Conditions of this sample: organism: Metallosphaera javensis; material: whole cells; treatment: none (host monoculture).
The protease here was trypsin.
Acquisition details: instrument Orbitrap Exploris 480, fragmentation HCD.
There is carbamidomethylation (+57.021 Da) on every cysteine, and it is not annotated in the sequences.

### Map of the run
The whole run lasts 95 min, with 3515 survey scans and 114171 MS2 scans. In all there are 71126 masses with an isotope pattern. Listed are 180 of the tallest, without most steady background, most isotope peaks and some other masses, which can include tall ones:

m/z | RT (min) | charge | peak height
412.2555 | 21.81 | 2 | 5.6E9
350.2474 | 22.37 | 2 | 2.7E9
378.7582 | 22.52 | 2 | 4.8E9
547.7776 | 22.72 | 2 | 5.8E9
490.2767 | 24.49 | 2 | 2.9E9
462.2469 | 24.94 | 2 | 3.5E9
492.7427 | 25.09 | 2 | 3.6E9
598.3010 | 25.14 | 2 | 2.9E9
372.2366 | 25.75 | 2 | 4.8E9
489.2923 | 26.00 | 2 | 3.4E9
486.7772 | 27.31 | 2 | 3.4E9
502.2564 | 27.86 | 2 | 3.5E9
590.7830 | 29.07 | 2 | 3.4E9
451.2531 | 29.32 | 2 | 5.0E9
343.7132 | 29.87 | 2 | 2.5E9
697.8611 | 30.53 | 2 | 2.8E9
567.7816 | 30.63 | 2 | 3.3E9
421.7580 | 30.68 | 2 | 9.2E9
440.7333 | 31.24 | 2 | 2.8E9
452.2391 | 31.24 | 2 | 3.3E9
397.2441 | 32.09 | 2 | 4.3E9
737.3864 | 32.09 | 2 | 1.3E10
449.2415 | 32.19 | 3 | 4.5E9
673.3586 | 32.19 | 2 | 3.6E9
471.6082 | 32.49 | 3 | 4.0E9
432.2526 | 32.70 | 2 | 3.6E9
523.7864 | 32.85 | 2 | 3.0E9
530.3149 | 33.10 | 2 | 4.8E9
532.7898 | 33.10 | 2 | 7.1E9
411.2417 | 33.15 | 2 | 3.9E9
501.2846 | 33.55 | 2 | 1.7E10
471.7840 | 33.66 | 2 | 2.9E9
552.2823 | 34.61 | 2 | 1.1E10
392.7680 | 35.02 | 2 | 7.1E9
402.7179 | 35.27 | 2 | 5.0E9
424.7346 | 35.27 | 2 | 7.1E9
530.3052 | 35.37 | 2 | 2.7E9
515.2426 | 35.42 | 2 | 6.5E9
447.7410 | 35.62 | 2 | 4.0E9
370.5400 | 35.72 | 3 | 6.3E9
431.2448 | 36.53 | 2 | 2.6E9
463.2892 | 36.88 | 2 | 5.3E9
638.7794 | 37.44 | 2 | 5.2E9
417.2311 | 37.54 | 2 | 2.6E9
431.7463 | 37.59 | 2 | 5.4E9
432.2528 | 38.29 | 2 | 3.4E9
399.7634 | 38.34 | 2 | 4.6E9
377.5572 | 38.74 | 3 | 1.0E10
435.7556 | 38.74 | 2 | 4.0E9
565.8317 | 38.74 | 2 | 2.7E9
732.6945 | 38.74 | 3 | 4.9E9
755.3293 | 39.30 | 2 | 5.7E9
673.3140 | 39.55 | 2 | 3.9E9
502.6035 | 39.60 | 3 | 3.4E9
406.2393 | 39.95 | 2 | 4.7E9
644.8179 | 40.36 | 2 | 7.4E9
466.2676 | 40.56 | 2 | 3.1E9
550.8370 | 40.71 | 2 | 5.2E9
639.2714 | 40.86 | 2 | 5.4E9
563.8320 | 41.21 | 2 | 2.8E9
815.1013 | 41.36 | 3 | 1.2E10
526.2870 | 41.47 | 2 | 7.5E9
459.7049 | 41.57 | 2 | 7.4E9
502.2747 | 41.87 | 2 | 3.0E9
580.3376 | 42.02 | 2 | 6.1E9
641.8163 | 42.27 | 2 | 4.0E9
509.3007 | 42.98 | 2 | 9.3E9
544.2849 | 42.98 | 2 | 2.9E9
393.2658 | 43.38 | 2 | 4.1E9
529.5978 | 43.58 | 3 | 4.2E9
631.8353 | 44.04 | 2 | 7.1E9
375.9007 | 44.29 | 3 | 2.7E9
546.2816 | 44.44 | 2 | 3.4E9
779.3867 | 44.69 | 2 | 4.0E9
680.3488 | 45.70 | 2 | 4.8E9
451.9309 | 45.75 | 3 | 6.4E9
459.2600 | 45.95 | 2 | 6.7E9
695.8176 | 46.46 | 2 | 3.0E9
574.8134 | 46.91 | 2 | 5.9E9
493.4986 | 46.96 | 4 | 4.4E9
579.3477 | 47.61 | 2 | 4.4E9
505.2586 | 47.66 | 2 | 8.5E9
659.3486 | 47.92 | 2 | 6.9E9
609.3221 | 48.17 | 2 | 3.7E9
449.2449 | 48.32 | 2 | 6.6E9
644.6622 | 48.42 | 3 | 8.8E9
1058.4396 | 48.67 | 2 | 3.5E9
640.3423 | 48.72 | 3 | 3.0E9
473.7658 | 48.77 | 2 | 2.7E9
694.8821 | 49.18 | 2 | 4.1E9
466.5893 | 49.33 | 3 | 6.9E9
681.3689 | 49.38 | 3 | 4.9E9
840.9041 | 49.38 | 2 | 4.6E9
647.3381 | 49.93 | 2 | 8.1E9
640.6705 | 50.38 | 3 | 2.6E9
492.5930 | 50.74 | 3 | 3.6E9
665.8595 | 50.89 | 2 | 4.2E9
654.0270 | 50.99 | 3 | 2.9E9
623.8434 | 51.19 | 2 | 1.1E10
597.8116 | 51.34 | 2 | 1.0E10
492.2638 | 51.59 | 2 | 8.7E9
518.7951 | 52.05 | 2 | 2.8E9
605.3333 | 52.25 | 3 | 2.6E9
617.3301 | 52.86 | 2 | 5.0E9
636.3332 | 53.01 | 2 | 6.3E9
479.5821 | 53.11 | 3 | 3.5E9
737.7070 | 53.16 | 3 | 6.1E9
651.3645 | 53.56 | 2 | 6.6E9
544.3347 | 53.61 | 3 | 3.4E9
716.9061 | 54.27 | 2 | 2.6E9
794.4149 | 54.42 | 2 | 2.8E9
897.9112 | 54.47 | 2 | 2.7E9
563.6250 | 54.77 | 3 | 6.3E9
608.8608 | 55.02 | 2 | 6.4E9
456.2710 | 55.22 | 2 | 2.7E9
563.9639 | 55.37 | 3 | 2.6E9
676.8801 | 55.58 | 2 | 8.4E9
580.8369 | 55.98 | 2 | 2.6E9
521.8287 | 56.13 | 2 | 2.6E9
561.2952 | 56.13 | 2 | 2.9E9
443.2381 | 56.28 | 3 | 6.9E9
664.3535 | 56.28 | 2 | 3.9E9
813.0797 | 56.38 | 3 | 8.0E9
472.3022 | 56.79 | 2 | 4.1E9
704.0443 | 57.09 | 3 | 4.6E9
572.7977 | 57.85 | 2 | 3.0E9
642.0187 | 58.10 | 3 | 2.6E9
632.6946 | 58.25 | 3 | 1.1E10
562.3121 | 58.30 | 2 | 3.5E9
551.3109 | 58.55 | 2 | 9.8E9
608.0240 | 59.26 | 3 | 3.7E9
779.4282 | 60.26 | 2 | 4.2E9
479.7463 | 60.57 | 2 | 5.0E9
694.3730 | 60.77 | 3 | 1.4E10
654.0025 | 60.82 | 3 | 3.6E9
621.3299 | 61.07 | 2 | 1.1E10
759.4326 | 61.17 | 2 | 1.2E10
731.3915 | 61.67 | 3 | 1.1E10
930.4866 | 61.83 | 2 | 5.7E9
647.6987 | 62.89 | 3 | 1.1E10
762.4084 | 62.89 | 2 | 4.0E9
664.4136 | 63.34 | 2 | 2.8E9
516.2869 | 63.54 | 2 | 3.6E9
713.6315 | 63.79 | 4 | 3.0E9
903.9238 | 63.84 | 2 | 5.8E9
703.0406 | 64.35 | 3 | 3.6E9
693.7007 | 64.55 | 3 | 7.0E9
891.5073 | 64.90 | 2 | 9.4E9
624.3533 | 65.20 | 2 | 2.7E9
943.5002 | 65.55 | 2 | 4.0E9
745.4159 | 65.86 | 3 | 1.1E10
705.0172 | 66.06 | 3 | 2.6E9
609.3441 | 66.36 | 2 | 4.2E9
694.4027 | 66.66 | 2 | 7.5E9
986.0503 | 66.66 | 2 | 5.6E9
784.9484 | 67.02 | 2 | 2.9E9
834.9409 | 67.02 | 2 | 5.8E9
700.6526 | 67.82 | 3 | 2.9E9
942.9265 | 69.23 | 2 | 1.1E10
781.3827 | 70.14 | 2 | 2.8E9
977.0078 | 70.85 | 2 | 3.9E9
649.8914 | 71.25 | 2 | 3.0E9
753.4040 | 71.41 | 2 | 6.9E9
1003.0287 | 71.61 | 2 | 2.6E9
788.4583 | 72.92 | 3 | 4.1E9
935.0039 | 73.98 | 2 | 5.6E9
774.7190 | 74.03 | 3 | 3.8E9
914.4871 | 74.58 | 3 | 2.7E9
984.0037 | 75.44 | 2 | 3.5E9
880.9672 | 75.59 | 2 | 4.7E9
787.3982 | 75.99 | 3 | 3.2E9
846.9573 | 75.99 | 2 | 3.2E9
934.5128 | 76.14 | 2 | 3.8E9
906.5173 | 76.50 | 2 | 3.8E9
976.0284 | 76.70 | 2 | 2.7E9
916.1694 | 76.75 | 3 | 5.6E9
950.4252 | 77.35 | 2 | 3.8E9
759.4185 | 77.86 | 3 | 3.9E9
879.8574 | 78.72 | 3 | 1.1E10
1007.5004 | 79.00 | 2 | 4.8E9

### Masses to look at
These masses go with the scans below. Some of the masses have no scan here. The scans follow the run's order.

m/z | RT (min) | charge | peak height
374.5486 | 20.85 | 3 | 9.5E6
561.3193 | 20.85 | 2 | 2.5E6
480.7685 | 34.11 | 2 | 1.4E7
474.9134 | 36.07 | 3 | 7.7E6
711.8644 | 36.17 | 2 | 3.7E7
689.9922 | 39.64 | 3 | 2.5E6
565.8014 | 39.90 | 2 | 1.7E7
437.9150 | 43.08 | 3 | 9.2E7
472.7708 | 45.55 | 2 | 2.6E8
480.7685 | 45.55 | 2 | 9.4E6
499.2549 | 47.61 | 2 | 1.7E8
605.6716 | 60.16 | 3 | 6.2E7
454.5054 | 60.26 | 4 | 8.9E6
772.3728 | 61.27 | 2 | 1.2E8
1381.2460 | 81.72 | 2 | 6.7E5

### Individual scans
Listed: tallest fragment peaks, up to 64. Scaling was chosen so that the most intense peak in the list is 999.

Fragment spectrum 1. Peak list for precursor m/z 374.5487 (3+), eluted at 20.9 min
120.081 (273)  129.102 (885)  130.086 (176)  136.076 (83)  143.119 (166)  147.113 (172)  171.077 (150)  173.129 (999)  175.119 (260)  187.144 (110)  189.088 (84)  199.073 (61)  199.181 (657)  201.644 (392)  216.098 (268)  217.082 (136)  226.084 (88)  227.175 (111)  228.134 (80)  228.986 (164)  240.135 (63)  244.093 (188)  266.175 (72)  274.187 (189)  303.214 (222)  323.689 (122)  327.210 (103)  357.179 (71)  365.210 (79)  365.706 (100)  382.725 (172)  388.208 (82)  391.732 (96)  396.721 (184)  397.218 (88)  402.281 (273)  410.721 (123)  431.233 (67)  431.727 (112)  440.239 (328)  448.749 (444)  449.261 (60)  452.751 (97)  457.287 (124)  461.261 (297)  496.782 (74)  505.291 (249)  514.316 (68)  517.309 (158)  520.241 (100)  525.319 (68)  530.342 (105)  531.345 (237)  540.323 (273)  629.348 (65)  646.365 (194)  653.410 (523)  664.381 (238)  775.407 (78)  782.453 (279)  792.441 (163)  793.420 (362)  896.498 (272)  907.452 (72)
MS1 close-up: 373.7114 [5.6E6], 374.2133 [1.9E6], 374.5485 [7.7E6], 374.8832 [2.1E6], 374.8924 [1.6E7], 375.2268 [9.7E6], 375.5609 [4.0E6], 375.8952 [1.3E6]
Interpretation: SIKEFDVRK 0.99
Assignments: 147.113 y1; 303.214 y2; 402.281 y3; 201.644 y3^2; 517.309 y4; 664.381 y5; 793.420 y6; 397.218 y6^2; 461.261 y7^2; 129.102 y1-18; 130.086 y1-17; 646.365 y5-18; 323.689 y5-18^2; 775.407 y6-18; 388.208 y6-18^2; 452.751 y7-17^2; 173.129 a2; 520.241 internal KEFD; 120.081 F immonium

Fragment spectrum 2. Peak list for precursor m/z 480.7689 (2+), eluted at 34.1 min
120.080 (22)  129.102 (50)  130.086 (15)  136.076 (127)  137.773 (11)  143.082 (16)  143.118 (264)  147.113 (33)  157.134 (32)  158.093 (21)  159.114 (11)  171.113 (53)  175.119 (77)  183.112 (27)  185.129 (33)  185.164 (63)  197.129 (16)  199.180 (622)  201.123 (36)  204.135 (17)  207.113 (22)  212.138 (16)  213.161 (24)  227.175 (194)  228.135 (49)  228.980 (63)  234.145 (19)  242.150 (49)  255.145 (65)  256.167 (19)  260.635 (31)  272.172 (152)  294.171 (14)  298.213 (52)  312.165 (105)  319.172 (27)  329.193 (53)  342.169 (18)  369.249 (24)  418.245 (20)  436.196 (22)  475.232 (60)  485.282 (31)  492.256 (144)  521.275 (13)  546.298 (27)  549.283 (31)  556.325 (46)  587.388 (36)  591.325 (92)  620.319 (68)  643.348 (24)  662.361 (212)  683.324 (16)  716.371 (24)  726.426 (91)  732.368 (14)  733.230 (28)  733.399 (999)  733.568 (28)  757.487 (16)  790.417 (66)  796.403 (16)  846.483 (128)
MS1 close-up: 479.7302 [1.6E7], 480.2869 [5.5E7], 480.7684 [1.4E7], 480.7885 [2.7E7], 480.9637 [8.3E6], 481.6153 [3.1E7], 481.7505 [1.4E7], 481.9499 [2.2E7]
Interpretation: GIGLAIM[+15.9949]NR 0.98
Assignments: 175.119 y1; 436.196 y3; 549.283 y4; 620.319 y5; 733.399 y6; 790.417 y7; 171.113 b2; 228.135 b3; 158.093 y1-17; 485.282 y4-64; 716.371 y6-17; 726.426 y7-64; 143.118 a2; 242.150 internal GLA
Looks chimeric with: IIAAVYGPR [z=2] - 227.175 b2; 272.172 y2; 298.213 b3; 329.193 y3; 369.249 b4; 492.256 y4; 591.325 y5; 662.361 y6; 846.483 y8

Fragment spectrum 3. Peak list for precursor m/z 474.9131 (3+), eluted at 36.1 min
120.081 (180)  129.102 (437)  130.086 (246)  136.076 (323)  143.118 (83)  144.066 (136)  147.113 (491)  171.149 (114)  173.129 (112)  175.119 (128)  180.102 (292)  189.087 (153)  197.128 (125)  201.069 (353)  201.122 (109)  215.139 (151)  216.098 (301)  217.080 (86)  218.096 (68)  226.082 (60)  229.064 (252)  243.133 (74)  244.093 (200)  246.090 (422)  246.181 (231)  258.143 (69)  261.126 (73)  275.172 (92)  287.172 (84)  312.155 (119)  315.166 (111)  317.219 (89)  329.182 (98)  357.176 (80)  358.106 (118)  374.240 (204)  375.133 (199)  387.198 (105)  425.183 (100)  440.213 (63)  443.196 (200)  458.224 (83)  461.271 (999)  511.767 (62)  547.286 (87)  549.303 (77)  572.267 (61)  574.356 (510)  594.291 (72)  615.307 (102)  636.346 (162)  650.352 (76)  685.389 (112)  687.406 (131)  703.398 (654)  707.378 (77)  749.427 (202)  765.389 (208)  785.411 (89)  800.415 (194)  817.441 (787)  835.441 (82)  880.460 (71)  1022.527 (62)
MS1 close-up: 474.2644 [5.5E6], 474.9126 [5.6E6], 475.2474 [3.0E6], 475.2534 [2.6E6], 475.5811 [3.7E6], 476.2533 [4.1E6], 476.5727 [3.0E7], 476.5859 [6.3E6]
Interpretation: DTIAGSIEFEGRK 0.99
Assignments: 147.113 y1; 636.346 y5; 765.389 y6; 1022.527 y9; 511.767 y9^2; 547.286 y10^2; 217.080 b2; 458.224 b5; 129.102 y1-18; 130.086 y1-17; 312.155 b3-18; 440.213 b5-18; 189.087 a2; 120.081 F immonium

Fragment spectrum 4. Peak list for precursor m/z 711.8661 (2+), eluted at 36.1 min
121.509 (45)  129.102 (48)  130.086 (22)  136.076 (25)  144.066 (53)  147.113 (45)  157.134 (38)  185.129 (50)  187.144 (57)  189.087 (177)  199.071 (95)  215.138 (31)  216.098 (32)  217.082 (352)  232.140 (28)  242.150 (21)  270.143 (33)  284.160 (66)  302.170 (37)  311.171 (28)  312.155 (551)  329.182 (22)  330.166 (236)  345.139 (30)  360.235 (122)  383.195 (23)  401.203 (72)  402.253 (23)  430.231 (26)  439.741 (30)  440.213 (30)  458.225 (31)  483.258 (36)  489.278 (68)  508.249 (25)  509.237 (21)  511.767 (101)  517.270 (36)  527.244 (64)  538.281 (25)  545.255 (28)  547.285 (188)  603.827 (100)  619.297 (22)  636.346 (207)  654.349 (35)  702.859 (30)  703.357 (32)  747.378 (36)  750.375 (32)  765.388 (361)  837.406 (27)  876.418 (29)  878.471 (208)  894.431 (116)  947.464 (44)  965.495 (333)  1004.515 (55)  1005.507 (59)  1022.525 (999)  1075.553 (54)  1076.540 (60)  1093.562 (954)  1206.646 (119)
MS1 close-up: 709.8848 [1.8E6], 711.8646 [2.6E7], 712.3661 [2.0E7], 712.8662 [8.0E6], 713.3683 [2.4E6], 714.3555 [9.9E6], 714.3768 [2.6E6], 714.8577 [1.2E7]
Same neutral mass as scan 3, at another charge and at about the same time. Recurring here: that scan's b2, b5, y1, y5, y6, y9, y9^2 and y10^2.
Interpretation: DTIAGSIEFEGRK 0.99
Assignments: 147.113 y1; 360.235 y3; 489.278 y4; 636.346 y5; 765.388 y6; 383.195 y6^2; 878.471 y7; 439.741 y7^2; 483.258 y8^2; 1022.525 y9; 511.767 y9^2; 1093.562 y10; 547.285 y10^2; 1206.646 y11; 603.827 y11^2; 654.349 y12^2; 217.082 b2; 330.166 b3; 401.203 b4; 458.225 b5; 545.255 b6; 129.102 y1-18; 130.086 y1-17; 747.378 y6-18; 1004.515 y9-18; 1005.507 y9-17; 1075.553 y10-18; 1076.540 y10-17; 538.281 y10-18^2; 199.071 b2-18; 312.155 b3-18; 440.213 b5-18; 527.244 b6-18; 189.087 a2; 302.170 a3; 430.231 a5; 702.859 prec-18^2; 703.357 prec-17^2; 157.134 internal IA-28; 185.129 internal IA; 187.144 internal TI-28; 215.138 internal TI; 216.098 internal AGS; 242.150 internal IAG; 329.182 internal IAGS

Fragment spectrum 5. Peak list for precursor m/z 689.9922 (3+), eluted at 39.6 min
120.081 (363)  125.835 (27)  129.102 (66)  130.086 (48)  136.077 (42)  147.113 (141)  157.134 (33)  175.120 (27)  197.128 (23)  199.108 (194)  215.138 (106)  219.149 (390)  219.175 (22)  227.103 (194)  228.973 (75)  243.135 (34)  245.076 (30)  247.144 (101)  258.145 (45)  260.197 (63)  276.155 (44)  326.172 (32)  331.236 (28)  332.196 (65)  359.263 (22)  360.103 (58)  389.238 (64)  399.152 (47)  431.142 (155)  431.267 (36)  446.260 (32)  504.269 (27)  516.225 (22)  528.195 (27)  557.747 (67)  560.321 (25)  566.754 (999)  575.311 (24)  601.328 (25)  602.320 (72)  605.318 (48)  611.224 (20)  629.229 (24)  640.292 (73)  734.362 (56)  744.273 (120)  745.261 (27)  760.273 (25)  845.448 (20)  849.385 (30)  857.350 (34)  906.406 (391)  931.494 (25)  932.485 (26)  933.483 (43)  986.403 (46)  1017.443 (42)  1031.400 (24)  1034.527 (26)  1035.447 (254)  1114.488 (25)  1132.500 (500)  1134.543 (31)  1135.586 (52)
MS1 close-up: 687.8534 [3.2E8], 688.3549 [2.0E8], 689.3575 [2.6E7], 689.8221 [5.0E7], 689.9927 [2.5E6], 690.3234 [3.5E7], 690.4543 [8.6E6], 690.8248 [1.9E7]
Interpretation: no confident match
Several fragments fit a peptide of similar m/z: VFPEGDETDLEK [z=2] - 147.113 y1; 247.144 b2; 276.155 y2; 389.238 y3; 504.269 y4; 605.318 y5; 849.385 y7; 906.406 y8; 1035.447 y9; 1132.500 y10

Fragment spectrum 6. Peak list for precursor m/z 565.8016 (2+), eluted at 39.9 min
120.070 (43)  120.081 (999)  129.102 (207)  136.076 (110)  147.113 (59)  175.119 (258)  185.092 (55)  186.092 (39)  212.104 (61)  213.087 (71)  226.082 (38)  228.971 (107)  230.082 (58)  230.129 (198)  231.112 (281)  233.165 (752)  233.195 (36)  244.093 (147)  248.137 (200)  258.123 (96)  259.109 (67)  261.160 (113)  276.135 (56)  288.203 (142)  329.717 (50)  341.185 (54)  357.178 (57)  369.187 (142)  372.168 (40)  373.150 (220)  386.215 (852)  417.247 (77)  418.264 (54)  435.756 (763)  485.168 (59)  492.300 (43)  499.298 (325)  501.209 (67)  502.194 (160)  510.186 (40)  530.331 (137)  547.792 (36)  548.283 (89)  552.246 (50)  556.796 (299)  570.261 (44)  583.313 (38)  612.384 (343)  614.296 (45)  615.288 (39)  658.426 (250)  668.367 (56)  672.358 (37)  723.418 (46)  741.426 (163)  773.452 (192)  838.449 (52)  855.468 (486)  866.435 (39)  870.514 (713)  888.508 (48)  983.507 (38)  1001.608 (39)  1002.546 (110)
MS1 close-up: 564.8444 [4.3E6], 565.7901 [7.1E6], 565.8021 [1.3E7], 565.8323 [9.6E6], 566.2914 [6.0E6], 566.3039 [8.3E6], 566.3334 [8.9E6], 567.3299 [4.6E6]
Interpretation: QFNELIPNR 0.99
Assignments: 175.119 y1; 386.215 y3; 499.298 y4; 612.384 y5; 741.426 y6; 855.468 y7; 1002.546 y8; 276.135 b2; 369.187 y3-17; 723.418 y6-18; 838.449 y7-17; 258.123 b2-18; 259.109 b2-17; 372.168 b3-18; 373.150 b3-17; 501.209 b4-18; 502.194 b4-17; 614.296 b5-18; 248.137 a2; 556.796 prec-18^2; 212.104 internal PN; 226.082 internal NE-18; 244.093 internal NE; 357.178 internal NEL; 120.081 F immonium
Looks chimeric with: FLPDKIEIR [z=2] - 261.160 b2; 288.203 y2; 417.247 y3; 530.331 y4; 658.426 y5; 773.452 y6

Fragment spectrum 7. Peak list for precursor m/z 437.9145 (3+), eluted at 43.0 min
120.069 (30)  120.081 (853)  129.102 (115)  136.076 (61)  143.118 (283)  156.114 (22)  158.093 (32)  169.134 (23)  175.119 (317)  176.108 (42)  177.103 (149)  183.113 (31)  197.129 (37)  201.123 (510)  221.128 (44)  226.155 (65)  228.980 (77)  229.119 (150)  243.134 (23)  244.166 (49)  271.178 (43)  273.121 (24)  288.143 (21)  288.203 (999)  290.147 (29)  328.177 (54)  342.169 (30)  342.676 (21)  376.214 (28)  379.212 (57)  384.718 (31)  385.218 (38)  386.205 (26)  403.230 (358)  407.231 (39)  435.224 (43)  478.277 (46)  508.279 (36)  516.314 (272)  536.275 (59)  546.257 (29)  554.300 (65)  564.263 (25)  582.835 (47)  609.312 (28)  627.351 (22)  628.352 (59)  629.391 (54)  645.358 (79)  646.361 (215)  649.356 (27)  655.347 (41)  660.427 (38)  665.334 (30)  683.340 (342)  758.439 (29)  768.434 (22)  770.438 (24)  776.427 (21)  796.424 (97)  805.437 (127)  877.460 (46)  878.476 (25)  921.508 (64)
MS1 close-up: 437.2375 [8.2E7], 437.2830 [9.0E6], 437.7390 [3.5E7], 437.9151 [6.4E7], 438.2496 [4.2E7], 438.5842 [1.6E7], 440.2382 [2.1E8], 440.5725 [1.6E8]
Interpretation: unassigned

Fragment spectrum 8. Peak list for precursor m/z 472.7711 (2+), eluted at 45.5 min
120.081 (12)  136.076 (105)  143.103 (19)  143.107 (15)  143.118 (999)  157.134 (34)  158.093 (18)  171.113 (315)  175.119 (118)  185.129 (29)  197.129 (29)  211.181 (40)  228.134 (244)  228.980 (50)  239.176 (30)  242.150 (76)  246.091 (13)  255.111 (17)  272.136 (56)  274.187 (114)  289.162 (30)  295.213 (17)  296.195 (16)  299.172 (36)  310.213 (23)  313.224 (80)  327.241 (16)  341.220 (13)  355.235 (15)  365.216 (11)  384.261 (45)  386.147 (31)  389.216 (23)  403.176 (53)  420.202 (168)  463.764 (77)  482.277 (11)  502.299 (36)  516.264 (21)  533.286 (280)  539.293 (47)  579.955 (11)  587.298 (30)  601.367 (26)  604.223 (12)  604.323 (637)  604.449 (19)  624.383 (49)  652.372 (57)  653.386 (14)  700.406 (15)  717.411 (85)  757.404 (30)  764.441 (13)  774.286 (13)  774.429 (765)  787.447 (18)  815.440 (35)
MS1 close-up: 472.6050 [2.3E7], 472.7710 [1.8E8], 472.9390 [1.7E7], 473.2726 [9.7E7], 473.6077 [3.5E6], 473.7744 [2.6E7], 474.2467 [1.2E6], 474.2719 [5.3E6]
Relative to scan 2, this peptide measures about 16.00 Da lighter. Recurring here: scan 2's b2, b3 and y1. Shifted by that mass: scan 2's y3 to 420.202, y4 to 533.286, y5 to 604.323, y6 to 717.411, y7 to 774.429.
Interpretation: GIGLAIMNR 0.99
Assignments: 175.119 y1; 289.162 y2; 420.202 y3; 533.286 y4; 604.323 y5; 717.411 y6; 774.429 y7; 171.113 b2; 228.134 b3; 341.220 b4; 158.093 y1-17; 272.136 y2-17; 403.176 y3-17; 516.264 y4-17; 587.298 y5-17; 757.404 y7-17; 143.118 a2; 313.224 a4; 463.764 prec-18^2; 157.134 internal LA-28; 185.129 internal LA; 242.150 internal GLA; 246.091 internal MN; 355.235 internal IGLA
Looks chimeric with: VRPEGLYVLDVR [z=3] - 274.187 y2; 389.216 y3; 502.299 y4; 539.293 b5; 601.367 y5; 815.440 b7

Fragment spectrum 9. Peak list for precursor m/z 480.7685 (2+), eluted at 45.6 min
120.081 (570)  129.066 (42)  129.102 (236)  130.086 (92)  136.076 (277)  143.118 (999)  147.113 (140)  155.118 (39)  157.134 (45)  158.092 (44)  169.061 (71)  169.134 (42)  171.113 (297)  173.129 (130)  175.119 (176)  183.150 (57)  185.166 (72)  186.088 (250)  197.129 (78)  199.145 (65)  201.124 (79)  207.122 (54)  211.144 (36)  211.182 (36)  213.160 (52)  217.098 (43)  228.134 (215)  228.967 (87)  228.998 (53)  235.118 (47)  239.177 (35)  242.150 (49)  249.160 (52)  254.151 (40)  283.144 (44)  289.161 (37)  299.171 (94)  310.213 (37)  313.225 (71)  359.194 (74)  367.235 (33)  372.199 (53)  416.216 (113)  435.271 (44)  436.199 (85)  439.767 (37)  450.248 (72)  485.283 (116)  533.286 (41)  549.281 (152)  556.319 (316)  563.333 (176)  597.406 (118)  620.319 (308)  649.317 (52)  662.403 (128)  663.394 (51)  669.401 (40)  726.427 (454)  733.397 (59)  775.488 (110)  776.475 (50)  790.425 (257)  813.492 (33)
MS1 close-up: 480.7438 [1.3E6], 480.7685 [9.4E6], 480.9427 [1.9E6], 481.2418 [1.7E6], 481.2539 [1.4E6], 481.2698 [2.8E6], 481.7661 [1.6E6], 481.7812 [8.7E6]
Same precursor as scan 2, but 11 min later. The peaks in common include scan 2's b2, b3, y1, y3, y4, y5, y6 and y7.
Interpretation: GIGLAIM[+15.9949]NR 0.99
Assignments: 175.119 y1; 289.161 y2; 436.199 y3; 549.281 y4; 620.319 y5; 733.397 y6; 790.425 y7; 171.113 b2; 228.134 b3; 158.092 y1-17; 372.199 y3-64; 485.283 y4-64; 556.319 y5-64; 669.401 y6-64; 726.427 y7-64; 143.118 a2; 242.150 internal GLA
Looks chimeric with: GQLVLFAGR [z=2] - 186.088 b2; 299.171 b3; 450.248 y4; 563.333 y5; 662.403 y6; 775.488 y7

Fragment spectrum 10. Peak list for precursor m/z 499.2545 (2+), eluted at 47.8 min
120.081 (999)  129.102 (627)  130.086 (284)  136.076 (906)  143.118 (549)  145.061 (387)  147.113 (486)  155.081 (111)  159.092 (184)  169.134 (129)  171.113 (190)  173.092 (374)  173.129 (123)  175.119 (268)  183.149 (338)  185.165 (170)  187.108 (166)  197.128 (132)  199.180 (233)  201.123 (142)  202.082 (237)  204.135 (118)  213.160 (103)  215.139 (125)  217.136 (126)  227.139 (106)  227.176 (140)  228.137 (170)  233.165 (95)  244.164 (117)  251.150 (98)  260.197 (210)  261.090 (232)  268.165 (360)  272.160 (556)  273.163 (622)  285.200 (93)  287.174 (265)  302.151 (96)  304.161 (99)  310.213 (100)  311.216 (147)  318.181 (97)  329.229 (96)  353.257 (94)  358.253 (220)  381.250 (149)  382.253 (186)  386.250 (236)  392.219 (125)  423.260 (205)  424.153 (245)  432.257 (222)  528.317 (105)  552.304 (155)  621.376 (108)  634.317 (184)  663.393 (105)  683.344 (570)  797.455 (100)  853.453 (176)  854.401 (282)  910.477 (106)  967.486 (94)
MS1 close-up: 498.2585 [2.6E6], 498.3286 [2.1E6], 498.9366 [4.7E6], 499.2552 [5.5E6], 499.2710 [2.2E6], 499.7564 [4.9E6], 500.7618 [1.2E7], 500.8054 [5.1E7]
Interpretation: SGGIMEYLK 0.99
Assignments: 147.113 y1; 260.197 y2; 423.260 y3; 552.304 y4; 683.344 y5; 853.453 y7; 910.477 y8; 145.061 b2; 202.082 b3; 129.102 y1-18; 130.086 y1-17; 302.151 internal GIM; 424.153 internal MEY; 136.076 Y immonium

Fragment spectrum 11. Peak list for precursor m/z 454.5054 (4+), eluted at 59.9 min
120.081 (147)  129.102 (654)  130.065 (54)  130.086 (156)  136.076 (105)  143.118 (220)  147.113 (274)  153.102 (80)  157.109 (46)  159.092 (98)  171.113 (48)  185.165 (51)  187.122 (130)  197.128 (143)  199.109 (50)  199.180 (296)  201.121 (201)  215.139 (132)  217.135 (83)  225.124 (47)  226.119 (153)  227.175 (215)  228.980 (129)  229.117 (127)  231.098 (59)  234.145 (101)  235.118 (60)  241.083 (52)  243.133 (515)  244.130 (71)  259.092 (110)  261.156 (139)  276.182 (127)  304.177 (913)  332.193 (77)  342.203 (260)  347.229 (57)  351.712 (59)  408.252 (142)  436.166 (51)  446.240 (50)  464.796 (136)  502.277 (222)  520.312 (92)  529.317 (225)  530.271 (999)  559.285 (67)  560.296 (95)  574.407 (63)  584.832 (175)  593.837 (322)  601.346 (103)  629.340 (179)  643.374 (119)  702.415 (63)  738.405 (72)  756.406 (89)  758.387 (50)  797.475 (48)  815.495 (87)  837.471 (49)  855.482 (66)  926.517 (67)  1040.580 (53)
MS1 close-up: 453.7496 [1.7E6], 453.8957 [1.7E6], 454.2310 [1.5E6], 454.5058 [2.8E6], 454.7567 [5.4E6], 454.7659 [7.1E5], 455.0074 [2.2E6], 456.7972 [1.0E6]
Interpretation: RFPEVEE[+14.0157]VLKEIANK 0.75; alternatively something else 0.25
Assignments: 147.113 y1; 261.156 y2; 332.193 y3; 702.415 y6; 351.712 y6^2; 815.495 y7; 408.252 y7^2; 529.317 y9^2; 593.837 y10^2; 643.374 y11^2; 304.177 b2; 201.121 b3^2; 530.271 b4; 629.340 b5; 758.387 b6; 129.102 y1-18; 130.086 y1-17; 244.130 y2-17; 520.312 y9-18^2; 584.832 y10-18^2; 276.182 a2; 502.277 a4; 601.346 a5; 215.139 internal E[+14.0157]V-28; 225.124 internal E[+14.0157]V-18; 229.117 internal EV; 243.133 internal E[+14.0157]V; 120.081 F immonium

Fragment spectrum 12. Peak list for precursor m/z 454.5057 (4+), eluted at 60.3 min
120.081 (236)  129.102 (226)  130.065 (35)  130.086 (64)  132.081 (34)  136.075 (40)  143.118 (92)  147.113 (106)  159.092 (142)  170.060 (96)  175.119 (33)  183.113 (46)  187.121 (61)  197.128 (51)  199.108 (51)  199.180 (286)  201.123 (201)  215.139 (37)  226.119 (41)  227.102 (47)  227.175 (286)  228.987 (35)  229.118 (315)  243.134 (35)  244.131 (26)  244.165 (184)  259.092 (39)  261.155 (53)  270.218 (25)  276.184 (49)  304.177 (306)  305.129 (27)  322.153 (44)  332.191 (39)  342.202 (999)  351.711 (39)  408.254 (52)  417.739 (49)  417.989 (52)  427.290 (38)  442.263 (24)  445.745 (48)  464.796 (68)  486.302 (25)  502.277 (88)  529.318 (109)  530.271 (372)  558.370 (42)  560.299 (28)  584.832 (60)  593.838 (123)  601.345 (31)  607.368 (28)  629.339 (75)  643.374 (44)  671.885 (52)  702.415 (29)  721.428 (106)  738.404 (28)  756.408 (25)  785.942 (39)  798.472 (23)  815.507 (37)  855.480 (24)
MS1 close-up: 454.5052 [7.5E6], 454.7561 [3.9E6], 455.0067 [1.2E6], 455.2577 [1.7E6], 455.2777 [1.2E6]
Interpretation: RFPEVEE[+14.0157]VLKEIANK 0.70; alternatively RFPEVE[+14.0157]EVLKEIANK 0.05; alternatively something else 0.25
Assignments (first sequence): 147.113 y1; 261.155 y2; 332.191 y3; 702.415 y6; 351.711 y6^2; 815.507 y7; 408.254 y7^2; 529.318 y9^2; 593.838 y10^2; 643.374 y11^2; 304.177 b2; 530.271 b4; 629.339 b5; 129.102 y1-18; 130.086 y1-17; 244.131 y2-17; 798.472 y7-17; 584.832 y10-18^2; 276.184 a2; 502.277 a4; 601.345 a5; 442.263 internal KEIA; 120.081 F immonium

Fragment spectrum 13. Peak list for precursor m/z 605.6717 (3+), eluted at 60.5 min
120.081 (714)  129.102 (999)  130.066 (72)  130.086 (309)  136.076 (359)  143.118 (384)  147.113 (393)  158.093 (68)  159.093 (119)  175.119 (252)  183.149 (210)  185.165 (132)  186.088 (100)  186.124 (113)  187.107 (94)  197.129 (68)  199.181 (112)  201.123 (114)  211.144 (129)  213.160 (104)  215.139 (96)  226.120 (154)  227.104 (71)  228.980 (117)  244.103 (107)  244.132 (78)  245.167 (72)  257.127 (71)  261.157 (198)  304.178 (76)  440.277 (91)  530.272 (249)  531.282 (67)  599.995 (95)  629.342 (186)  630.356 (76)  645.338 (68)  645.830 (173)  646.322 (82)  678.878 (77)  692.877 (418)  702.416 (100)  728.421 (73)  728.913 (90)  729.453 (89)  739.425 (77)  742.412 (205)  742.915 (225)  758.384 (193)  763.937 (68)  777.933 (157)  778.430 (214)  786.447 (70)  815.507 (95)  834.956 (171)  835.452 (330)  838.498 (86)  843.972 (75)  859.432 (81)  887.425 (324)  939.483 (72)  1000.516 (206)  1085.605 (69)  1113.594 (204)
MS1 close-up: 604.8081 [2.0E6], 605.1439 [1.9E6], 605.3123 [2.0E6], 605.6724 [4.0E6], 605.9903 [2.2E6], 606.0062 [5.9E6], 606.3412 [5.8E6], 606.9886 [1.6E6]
Interpretation: RFPEVEE[+14.0157]VLKEIANK 0.40; alternatively something else 0.60
Assignments: 147.113 y1; 261.157 y2; 702.416 y6; 815.507 y7; 304.178 b2; 530.272 b4; 629.342 b5; 758.384 b6; 1000.516 b8; 1113.594 b9; 742.412 b12^2; 777.933 b13^2; 834.956 b14^2; 129.102 y1-18; 130.086 y1-17; 244.132 y2-17; 257.127 b4-17^2; 1085.605 a9; 599.995 prec-17^3; 120.081 F immonium; 742.915 b12^2 iso1; 778.430 b13^2 iso1; 835.452 b14^2 iso1

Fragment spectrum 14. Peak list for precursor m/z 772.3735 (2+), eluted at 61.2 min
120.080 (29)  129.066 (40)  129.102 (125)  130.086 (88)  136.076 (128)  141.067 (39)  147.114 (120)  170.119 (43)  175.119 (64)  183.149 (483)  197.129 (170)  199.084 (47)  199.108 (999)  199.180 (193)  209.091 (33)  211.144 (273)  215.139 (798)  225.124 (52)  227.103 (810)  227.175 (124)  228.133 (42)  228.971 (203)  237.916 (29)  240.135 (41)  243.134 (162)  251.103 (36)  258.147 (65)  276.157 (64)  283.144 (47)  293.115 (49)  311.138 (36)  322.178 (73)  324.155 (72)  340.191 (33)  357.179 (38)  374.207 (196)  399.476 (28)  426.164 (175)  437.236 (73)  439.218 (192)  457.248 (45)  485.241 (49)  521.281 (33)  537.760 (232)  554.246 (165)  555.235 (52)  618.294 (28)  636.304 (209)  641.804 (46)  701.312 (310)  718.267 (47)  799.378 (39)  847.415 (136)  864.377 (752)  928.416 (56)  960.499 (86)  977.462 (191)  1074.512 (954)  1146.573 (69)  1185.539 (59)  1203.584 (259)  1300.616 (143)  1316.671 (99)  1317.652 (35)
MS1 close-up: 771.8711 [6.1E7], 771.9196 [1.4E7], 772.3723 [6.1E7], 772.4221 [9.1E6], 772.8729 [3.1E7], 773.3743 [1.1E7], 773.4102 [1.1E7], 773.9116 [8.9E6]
Interpretation: ELPEPIYFDYEK selected as M+1 0.99
Assignments: 147.114 y1; 276.157 y2; 439.218 y3; 554.246 y4; 701.312 y5; 864.377 y6; 977.462 y7; 1074.512 y8; 537.760 y8^2; 1300.616 y10; 243.134 b2; 340.191 b3; 129.102 y1-18; 130.086 y1-17; 258.147 y2-18; 1185.539 y9-18; 641.804 y10-18^2; 225.124 b2-18; 322.178 b3-18; 215.139 a2; 183.149 internal LP-28; 199.108 internal PE-28; 209.091 internal PE-18; 211.144 internal LP; 227.103 internal PE; 283.144 internal YF-28; 293.115 internal YE; 311.138 internal YF; 324.155 internal PEP; 374.207 internal PIY; 426.164 internal YFD; 636.304 internal PIYFD; 120.080 F immonium; 136.076 Y immonium

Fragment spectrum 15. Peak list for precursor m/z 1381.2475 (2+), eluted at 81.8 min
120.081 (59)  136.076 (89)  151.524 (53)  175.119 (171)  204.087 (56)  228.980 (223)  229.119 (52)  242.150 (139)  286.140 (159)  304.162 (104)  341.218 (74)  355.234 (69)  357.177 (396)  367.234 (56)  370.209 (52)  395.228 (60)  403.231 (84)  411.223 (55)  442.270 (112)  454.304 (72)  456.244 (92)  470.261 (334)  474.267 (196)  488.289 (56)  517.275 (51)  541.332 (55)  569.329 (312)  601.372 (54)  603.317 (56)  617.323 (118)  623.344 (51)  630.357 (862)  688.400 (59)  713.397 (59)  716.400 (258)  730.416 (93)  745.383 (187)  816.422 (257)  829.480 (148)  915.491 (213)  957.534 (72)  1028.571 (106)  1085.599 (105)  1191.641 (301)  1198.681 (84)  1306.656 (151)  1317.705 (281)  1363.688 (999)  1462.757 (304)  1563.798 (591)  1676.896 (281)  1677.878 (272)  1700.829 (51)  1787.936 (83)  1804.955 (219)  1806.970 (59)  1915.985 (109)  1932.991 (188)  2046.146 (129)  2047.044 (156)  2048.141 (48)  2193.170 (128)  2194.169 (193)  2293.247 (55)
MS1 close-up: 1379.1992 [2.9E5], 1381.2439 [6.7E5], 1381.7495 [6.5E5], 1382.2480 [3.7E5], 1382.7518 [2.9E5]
Interpretation: no confident match

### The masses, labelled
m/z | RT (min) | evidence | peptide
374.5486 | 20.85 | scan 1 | SIKEFDVRK
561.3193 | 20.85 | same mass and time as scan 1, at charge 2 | SIKEFDVRK
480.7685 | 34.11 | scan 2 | GIGLAIM[+15.9949]NR
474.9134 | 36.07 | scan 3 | DTIAGSIEFEGRK
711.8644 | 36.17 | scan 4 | DTIAGSIEFEGRK
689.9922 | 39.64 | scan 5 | unassigned
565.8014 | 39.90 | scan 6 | QFNELIPNR
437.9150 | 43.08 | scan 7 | unassigned
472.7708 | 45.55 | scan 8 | GIGLAIMNR
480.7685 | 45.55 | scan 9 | GIGLAIM[+15.9949]NR
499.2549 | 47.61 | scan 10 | SGGIMEYLK
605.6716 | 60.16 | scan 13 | RFPEVEE[+14.0157]VLKEIANK (only a guess)
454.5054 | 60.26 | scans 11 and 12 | RFPEVEE[+14.0157]VLKEIANK (uncertain)
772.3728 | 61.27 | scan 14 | ELPEPIYFDYEK selected as M+1
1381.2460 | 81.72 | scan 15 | unassigned